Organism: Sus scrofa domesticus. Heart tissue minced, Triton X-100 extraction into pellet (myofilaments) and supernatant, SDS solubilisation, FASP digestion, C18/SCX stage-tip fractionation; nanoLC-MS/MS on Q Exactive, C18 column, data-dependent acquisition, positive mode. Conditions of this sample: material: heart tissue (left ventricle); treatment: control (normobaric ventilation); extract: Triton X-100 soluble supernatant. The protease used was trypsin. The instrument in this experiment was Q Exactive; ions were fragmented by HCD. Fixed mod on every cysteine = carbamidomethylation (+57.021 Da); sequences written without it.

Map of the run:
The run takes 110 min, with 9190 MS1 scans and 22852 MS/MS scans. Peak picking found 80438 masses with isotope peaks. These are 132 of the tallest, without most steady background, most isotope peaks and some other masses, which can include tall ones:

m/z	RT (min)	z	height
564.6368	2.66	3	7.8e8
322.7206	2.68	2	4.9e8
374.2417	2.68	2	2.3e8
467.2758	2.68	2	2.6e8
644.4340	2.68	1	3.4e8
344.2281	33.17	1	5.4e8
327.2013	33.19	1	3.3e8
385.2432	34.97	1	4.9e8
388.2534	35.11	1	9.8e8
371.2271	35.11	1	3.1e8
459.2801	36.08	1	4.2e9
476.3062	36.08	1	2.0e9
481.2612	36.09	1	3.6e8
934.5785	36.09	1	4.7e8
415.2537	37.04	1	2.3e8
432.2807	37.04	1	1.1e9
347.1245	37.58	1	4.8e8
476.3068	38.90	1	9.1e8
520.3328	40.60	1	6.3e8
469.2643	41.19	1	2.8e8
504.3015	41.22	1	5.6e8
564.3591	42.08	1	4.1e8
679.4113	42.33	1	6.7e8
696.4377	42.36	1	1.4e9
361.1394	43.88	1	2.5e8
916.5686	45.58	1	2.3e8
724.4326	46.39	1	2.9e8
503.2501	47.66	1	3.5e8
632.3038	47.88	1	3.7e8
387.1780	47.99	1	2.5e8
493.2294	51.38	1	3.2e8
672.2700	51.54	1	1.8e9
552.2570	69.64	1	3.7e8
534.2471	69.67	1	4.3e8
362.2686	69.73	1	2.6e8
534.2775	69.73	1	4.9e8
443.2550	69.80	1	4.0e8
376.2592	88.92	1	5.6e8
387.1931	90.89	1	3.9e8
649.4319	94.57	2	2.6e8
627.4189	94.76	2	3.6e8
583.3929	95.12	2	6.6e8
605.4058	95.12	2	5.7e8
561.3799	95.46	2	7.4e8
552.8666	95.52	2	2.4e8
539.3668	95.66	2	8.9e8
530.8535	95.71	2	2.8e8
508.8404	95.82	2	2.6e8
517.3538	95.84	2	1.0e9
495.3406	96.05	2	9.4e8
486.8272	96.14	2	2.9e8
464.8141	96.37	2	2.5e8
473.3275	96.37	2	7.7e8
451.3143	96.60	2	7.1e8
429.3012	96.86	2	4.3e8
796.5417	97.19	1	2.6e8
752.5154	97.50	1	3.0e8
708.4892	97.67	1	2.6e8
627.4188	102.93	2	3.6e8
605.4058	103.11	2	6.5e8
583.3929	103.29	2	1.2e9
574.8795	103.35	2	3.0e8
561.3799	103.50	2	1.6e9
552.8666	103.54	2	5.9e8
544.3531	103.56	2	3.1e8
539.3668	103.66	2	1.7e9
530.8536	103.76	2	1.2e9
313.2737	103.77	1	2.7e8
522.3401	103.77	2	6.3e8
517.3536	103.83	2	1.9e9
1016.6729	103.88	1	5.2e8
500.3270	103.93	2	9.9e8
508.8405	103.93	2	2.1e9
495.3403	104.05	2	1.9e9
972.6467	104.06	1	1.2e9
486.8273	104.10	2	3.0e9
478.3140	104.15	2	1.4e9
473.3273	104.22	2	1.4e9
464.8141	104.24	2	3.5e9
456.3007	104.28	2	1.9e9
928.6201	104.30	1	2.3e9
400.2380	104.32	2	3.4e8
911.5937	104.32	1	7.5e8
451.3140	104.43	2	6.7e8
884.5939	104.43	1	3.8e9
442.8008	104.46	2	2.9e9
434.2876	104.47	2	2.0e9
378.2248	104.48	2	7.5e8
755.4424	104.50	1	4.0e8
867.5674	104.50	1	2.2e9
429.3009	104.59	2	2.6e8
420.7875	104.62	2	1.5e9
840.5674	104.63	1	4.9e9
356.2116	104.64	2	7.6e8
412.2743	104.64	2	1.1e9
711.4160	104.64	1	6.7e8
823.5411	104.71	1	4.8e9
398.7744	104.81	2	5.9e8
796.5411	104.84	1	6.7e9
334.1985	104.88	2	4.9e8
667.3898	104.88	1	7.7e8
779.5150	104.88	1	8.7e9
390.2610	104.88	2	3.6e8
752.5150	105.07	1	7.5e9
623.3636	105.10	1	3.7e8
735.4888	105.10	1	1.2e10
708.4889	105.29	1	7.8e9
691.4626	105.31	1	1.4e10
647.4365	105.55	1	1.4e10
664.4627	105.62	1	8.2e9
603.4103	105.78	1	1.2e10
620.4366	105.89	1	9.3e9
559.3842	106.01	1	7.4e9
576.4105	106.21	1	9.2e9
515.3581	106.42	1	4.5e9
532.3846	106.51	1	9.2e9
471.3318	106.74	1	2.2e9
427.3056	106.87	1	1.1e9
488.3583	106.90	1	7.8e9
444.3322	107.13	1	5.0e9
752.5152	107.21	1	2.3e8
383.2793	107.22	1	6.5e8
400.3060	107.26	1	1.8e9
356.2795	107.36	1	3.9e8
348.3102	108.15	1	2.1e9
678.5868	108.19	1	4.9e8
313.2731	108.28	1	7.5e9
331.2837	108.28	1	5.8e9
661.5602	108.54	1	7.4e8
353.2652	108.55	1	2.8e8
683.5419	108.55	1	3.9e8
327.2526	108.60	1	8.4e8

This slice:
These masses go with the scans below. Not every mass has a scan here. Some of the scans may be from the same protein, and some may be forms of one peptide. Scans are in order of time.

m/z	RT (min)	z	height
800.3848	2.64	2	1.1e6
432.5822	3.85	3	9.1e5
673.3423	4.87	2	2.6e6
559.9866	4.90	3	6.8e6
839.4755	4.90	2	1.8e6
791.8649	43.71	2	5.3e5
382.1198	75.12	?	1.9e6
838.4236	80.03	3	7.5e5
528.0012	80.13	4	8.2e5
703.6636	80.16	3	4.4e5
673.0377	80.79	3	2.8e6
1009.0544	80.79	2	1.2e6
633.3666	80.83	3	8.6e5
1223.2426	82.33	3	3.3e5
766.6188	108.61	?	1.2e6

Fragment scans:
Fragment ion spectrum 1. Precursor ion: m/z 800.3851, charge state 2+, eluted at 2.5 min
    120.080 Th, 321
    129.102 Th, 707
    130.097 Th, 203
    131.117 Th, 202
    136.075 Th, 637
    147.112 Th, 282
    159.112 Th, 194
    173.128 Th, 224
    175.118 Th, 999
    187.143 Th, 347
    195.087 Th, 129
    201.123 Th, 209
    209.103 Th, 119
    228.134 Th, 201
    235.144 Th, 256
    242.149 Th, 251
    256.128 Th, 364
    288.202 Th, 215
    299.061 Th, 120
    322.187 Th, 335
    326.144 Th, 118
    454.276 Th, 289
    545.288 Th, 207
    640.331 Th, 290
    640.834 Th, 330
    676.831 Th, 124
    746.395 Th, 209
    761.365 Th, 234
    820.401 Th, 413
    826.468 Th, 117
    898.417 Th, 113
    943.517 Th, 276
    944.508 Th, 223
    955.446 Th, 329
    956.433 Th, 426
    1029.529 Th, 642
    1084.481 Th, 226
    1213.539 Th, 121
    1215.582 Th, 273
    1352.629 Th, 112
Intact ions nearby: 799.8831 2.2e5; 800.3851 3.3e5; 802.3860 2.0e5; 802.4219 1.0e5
Hits:
1. VSSLQEGHFYEFR with an M+1 precursor (good, 95%)
Assignments: 120.080 (F immonium) | 136.075 (Y immonium) | 159.112 (a2) | 175.118 (y1) | 256.128 (b3-H2O) | 322.187 (y2) | 761.365 (y5) | 820.401 (b8-H2O) | 898.417 (y6) | 955.446 (y7) | 1084.481 (y8)

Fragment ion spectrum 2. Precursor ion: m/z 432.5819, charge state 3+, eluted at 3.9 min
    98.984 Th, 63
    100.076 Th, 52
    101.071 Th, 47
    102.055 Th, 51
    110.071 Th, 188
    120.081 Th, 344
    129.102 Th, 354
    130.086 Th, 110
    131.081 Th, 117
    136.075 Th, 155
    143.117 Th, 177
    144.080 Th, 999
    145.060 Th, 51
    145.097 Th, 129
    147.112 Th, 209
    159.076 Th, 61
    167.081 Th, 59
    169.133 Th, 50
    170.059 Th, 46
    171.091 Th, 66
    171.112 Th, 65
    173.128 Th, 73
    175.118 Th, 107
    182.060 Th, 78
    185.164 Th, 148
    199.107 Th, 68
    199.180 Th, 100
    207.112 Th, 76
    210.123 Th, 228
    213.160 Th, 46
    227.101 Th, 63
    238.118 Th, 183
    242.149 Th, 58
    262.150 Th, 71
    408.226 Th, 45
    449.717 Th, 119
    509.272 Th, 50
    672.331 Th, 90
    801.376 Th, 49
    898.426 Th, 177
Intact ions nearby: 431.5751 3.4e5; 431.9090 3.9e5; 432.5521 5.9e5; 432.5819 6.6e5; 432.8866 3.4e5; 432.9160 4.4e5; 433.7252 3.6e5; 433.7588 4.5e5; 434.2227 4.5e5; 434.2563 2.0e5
Hits:
1. IVSASEIQAHLK (tentative, 60%)
2. something unlisted (tentative, 40%)
Assignments: 101.071 (Q immonium) | 102.055 (E immonium) | 110.071 (H immonium) | 129.102 (y1-H2O) | 130.086 (y1-NH3) | 147.112 (y1) | 185.164 (a2) | 213.160 (b2)

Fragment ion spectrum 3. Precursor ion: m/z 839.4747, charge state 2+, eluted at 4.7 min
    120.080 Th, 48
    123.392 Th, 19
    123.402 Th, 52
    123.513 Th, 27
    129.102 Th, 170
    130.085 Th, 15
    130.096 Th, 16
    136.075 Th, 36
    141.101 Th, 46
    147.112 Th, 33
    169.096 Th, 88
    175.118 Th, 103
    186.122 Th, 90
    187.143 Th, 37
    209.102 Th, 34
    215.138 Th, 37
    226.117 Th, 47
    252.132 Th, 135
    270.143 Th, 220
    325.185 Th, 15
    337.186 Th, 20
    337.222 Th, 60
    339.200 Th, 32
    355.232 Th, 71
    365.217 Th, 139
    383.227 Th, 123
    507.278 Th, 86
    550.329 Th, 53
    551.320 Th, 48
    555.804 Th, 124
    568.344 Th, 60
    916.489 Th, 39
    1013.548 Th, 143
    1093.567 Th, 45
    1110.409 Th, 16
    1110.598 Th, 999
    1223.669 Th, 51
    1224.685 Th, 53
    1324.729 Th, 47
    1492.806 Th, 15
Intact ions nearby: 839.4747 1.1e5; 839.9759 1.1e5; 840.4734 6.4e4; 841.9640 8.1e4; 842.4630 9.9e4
Hits:
1. GKPATLPPPAQVQAFR (good, 90%)
Assignments: 120.080 (F immonium) | 169.096 (b2-NH3) | 175.118 (y1) | 186.122 (b2) | 187.143 (int. TL-CO) | 215.138 (int. TL) | 252.132 (int. PAT-H2O) | 270.143 (int. PAT) | 337.186 (b4-NH3) | 383.227 (int. PATL) | 507.278 (y9 2+) | 550.329 (b6-H2O) | 551.320 (b6-NH3) | 555.804 (y10 2+) | 568.344 (b6) | 916.489 (y8) | 1013.548 (y9) | 1093.567 (y10-NH3) | 1110.598 (y10) | 1223.669 (y11) | 1324.729 (y12) | 1492.806 (y14)

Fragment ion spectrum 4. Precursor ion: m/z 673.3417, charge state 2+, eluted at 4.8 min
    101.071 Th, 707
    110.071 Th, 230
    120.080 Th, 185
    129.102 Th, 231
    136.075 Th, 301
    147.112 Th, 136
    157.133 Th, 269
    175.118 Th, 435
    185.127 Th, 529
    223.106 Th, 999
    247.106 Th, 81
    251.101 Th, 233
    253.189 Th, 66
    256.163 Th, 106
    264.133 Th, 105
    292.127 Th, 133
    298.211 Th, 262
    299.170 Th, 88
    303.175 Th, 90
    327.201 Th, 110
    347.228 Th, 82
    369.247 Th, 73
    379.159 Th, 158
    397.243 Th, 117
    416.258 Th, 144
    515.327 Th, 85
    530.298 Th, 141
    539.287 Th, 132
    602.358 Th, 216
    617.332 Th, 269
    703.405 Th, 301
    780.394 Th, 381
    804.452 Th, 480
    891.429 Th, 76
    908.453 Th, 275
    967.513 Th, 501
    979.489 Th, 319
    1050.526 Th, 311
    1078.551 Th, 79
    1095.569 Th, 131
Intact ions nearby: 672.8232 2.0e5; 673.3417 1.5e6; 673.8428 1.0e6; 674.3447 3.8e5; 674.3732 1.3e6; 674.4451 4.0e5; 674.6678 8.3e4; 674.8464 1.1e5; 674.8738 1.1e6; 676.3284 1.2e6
Hits:
1. SYQYTTSVLQR (firm, 99%)
Assignments: 101.071 (Q immonium) | 136.075 (Y immonium) | 175.118 (y1) | 223.106 (a2) | 251.101 (b2) | 264.133 (int. YQ-CO) | 292.127 (int. YQ) | 303.175 (y2) | 379.159 (b3) | 416.258 (y3) | 515.327 (y4) | 539.287 (y9-H2O 2+) | 602.358 (y5) | 703.405 (y6) | 804.452 (y7) | 967.513 (y8) | 1078.551 (y9-NH3) | 1095.569 (y9)

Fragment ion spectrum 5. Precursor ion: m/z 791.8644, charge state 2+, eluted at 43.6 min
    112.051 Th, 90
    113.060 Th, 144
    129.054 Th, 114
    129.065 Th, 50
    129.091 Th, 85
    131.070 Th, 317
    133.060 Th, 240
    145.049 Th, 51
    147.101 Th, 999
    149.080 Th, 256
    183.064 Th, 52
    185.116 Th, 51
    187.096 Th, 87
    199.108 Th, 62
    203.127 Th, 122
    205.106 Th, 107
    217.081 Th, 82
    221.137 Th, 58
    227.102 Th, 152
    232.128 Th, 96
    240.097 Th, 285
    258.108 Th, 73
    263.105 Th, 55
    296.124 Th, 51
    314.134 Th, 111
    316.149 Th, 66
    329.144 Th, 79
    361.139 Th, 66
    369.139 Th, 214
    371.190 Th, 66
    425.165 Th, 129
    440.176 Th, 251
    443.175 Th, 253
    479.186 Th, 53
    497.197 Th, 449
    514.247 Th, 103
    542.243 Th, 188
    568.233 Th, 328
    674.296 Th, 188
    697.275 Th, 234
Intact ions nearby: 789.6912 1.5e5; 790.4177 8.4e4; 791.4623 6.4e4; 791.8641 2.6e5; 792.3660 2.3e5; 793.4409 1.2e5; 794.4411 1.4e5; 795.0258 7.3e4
Hits:
1. [-17.0265]-QQEAGAELVPESEVN (firm, 99%)
Assignments: 133.060 (y1) | 232.128 (y2) | 240.097 (b2) | 258.108 (int. EAG) | 296.124 (int. PES-H2O) | 314.134 (int. PES) | 316.149 (int. SEV) | 329.144 (int. QEA) | 369.139 (b3) | 371.190 (int. GAEL) | 440.176 (b4) | 443.175 (int. PESE) | 479.186 (b5-H2O) | 497.197 (b5) | 542.243 (int. PESEV) | 568.233 (b6) | 674.296 (y6) | 697.275 (b7)

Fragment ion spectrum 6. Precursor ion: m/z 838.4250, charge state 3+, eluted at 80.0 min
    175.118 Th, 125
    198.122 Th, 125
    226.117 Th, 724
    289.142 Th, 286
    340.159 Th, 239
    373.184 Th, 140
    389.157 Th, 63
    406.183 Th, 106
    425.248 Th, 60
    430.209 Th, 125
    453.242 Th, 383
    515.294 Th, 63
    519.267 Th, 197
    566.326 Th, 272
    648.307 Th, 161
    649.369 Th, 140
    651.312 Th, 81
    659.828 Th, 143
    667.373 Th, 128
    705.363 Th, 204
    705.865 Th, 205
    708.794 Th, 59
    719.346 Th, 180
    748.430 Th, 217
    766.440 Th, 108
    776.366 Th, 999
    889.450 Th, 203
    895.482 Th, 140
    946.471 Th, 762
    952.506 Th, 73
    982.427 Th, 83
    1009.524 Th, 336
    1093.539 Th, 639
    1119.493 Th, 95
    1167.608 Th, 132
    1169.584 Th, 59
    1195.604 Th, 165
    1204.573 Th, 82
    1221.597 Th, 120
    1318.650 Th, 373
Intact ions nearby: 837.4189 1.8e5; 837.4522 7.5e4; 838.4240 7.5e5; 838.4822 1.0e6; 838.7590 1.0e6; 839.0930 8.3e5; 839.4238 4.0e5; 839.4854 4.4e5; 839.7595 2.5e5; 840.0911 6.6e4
Hits:
1. TTHLITVEGGWPQFGIGAEICAR (firm, 99%)
Assignments: 175.118 (y1) | 198.122 (int. PQ-CO) | 226.117 (int. PQ) | 340.159 (b3) | 373.184 (int. PQF) | 389.157 (y3-NH3) | 406.183 (y3) | 425.248 (a4) | 430.209 (int. PQFG) | 453.242 (b4) | 519.267 (y4) | 566.326 (b5) | 648.307 (y5) | 649.369 (b6-H2O) | 651.312 (y12-NH3 2+) | 659.828 (y12 2+) | 667.373 (b6) | 719.346 (y6) | 748.430 (b7-H2O) | 766.440 (b7) | 776.366 (y7) | 889.450 (y8) | 895.482 (b8) | 946.471 (y9) | 952.506 (b9) | 1009.524 (b10) | 1093.539 (y10) | 1167.608 (a11) | 1195.604 (b11) | 1204.573 (y11-NH3) | 1221.597 (y11) | 1318.650 (y12)

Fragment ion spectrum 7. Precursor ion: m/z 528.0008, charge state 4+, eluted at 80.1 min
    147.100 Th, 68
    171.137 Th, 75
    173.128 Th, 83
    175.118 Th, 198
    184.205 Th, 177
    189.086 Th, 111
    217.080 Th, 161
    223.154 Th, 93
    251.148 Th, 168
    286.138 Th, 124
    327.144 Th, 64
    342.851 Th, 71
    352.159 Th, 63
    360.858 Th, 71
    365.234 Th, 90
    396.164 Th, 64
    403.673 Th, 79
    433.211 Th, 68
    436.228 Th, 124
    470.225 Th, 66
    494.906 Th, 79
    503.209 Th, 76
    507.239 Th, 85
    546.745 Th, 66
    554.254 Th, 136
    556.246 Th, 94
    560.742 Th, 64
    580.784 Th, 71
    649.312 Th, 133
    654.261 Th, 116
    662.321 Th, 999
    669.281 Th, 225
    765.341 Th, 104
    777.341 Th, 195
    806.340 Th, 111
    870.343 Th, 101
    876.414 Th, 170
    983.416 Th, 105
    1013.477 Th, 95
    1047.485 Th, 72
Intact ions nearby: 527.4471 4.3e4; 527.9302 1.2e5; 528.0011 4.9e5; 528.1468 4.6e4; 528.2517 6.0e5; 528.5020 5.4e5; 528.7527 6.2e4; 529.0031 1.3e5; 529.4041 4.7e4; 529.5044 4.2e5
Hits:
1. LSELHCDQLHVDPENFR (firm, 99%)
Assignments: 173.128 (a2) | 175.118 (y1) | 189.086 (int. SE-CO) | 217.080 (int. SE) | 223.154 (int. LH-CO) | 251.148 (int. LH) | 352.159 (int. HVD) | 436.228 (y3) | 507.239 (y8 2+) | 556.246 (y13 3+) | 662.321 (y5) | 765.341 (y12 2+) | 777.341 (y6) | 876.414 (y7) | 983.416 (b8) | 1013.477 (y8)

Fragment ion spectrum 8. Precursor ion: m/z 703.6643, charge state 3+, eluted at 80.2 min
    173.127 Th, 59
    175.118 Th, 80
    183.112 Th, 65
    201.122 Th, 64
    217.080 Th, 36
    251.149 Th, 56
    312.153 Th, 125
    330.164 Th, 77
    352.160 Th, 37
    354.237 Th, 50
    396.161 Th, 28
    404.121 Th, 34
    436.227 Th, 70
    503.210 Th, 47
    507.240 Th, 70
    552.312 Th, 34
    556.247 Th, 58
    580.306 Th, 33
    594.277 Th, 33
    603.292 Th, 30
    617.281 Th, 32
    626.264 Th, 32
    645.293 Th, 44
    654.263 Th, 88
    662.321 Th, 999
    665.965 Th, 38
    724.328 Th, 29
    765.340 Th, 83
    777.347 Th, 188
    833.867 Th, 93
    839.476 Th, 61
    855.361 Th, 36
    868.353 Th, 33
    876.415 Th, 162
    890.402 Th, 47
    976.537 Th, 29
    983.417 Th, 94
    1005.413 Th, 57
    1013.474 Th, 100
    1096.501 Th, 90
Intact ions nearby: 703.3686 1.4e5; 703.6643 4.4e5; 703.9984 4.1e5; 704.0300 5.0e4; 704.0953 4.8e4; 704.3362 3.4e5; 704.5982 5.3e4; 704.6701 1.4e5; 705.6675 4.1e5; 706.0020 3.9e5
The same neutral mass as scan 7, in a different charge state and at about the same time. Shared peaks include scan 7's y1, y3, y5, y6, y7, y8, y8 2+ and y12 2+.
Hits:
1. LSELHCDQLHVDPENFR (firm, 99%)
Assignments: 173.127 (a2) | 175.118 (y1) | 183.112 (b2-H2O) | 201.122 (b2) | 217.080 (int. SE) | 251.149 (int. LH) | 312.153 (b3-H2O) | 330.164 (b3) | 352.160 (int. HVD) | 404.121 (int. CDQ) | 436.227 (y3) | 507.240 (y8 2+) | 552.312 (a5) | 580.306 (b5) | 617.281 (b10 2+) | 645.293 (y5-NH3) | 662.321 (y5) | 665.965 (y16 3+) | 724.328 (b12 2+) | 765.340 (y12 2+) | 777.347 (y6) | 833.867 (y13 2+) | 855.361 (b7) | 876.415 (y7) | 890.402 (y14 2+) | 983.417 (b8) | 1013.474 (y8) | 1096.501 (b9)

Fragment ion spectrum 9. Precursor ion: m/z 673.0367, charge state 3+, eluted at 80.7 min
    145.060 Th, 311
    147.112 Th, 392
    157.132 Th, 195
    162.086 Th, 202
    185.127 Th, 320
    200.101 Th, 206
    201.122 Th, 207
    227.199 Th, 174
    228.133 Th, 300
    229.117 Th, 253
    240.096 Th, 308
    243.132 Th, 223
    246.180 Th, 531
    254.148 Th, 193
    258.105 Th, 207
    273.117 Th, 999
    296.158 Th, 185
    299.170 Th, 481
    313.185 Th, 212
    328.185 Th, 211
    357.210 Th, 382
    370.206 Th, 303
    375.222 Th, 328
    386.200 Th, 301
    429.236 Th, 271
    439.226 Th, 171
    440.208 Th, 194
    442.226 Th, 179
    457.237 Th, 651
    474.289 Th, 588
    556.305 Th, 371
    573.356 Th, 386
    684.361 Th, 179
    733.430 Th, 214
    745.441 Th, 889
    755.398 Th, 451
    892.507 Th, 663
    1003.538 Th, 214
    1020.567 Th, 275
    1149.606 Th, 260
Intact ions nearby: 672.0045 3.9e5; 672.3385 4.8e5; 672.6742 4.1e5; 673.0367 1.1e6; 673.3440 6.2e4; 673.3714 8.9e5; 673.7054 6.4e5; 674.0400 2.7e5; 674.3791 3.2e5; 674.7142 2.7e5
Hits:
1. SGQLAVQALEQFATVVEVK (firm, 99%)
Assignments: 145.060 (b2) | 147.112 (y1) | 157.132 (int. LA-CO) | 185.127 (int. LA) | 200.101 (int. QA) | 201.122 (int. TV) | 228.133 (int. VQ) | 229.117 (int. VE) | 240.096 (int. EQ-H2O) | 243.132 (int. LE) | 246.180 (y2) | 258.105 (int. EQ) | 273.117 (b3) | 299.170 (int. GQL) | 313.185 (int. QLA) | 328.185 (int. VVE) | 357.210 (y3-H2O) | 370.206 (int. GQLA) | 375.222 (y3) | 386.200 (b4) | 439.226 (b5-H2O) | 440.208 (b5-NH3) | 442.226 (int. QALE) | 457.237 (b5) | 474.289 (y4) | 556.305 (b6) | 573.356 (y5) | 684.361 (b7) | 745.441 (y7) | 755.398 (b8) | 892.507 (y8) | 1003.538 (y9-NH3) | 1020.567 (y9) | 1149.606 (y10)

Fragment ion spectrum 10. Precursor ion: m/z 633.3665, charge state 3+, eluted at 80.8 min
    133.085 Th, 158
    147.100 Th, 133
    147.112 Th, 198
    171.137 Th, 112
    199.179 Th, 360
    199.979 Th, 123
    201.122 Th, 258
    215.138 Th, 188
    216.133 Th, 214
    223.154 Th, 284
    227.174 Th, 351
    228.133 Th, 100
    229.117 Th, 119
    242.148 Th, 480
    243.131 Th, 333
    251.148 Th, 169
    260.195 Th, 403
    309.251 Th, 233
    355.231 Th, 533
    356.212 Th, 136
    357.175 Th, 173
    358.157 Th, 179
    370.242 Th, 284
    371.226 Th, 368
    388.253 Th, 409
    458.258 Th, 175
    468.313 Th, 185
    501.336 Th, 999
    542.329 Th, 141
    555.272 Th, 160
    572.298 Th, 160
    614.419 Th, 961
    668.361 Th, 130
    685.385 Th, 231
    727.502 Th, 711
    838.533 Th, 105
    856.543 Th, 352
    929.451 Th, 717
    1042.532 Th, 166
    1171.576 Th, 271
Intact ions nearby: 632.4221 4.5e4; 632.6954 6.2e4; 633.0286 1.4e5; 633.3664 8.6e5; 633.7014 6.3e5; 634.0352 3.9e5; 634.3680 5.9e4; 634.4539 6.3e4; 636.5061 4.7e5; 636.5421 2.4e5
Hits:
1. SKLENLEDLEIIIQLK (firm, 99%)
Assignments: 147.112 (y1) | 199.179 (int. II-CO) | 201.122 (int. DL-CO) | 215.138 (int. LE-CO) | 216.133 (b2) | 227.174 (int. II) | 228.133 (int. NL) | 229.117 (int. DL) | 242.148 (int. IQ) | 243.131 (int. LE) | 260.195 (y2) | 355.231 (int. IIQ) | 357.175 (int. LEN) | 358.157 (int. LED) | 370.242 (y3-H2O) | 371.226 (y3-NH3) | 388.253 (y3) | 458.258 (b4) | 468.313 (int. IIIQ) | 501.336 (y4) | 555.272 (b5-NH3) | 572.298 (b5) | 614.419 (y5) | 668.361 (b6-NH3) | 685.385 (b6) | 727.502 (y6) | 838.533 (y7-H2O) | 856.543 (y7) | 929.451 (b8) | 1042.532 (b9) | 1171.576 (b10)

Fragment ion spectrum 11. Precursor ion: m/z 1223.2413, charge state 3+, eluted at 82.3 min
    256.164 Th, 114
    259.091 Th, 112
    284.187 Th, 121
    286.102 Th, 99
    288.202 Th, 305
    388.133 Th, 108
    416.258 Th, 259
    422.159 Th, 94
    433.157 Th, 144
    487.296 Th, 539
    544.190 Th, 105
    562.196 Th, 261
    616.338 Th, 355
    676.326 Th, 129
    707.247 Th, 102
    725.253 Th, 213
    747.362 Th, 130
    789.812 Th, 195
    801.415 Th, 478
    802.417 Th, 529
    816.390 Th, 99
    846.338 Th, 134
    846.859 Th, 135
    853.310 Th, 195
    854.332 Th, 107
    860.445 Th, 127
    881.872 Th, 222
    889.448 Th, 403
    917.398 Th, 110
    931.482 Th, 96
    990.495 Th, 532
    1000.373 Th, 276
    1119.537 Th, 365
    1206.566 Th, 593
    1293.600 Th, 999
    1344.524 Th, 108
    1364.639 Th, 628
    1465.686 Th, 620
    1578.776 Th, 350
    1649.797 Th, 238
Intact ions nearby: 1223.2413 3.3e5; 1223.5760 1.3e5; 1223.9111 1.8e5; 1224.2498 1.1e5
Hits:
1. SSEEEYQFSAADYALAAALALTASSETSWEAQLR with an M+1 precursor (firm, 99%)
Assignments: 256.164 (int. ALA) | 259.091 (int. EE) | 286.102 (b3-H2O) | 288.202 (y2) | 388.133 (int. EEE) | 416.258 (y3) | 433.157 (b4) | 487.296 (y4) | 544.190 (b5-H2O) | 562.196 (b5) | 616.338 (y5) | 707.247 (b6-H2O) | 725.253 (b6) | 802.417 (y6) | 853.310 (b7) | 889.448 (y7) | 990.495 (y8) | 1000.373 (b8) | 1119.537 (y9) | 1206.566 (y10) | 1293.600 (y11) | 1344.524 (b12) | 1364.639 (y12) | 1465.686 (y13) | 1578.776 (y14) | 1649.797 (y15)

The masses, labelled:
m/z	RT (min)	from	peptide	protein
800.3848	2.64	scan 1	VSSLQEGHFYEFR with an M+1 precursor	MYOM3
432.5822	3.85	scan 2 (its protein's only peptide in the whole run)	IVSASEIQAHLK (uncertain)	Carnitine O-palmitoyltransferase 2, mitochondrial (A0A8D1I9E8), if the peptide is right (rests on one peptide)
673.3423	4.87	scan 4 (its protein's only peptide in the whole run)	SYQYTTSVLQR	IF rod domain-containing protein (A0A8D1IC22) (rests on one peptide)
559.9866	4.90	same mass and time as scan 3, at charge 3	GKPATLPPPAQVQAFR	MYOM3
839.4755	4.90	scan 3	GKPATLPPPAQVQAFR	MYOM3
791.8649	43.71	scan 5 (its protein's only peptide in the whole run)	[-17.0265]-QQEAGAELVPESEVN	Cystatin kininogen-type domain-containing protein (A0A8D2BY94) (rests on one peptide)
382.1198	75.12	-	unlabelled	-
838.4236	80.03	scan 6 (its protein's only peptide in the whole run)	TTHLITVEGGWPQFGIGAEICAR	PDHB (rests on one peptide)
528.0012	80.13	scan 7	LSELHCDQLHVDPENFR	Globin domain-containing protein (A0A8D0K794)
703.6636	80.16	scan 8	LSELHCDQLHVDPENFR	Globin domain-containing protein (A0A8D0K794)
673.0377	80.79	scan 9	SGQLAVQALEQFATVVEVK	ACADVL
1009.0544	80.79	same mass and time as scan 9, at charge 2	SGQLAVQALEQFATVVEVK	ACADVL
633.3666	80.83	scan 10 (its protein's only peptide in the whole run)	SKLENLEDLEIIIQLK	ANKRD1 (rests on one peptide)
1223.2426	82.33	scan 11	SSEEEYQFSAADYALAAALALTASSETSWEAQLR with an M+1 precursor	MYOM3
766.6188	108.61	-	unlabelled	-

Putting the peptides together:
- Scans 1, 3 and 11: 3 peptides of Myomesin-3 (MYOM3, A0A4X1VZ22). These scans cover residues 53-86, 756-771 and 921-933 of its 1523 residues.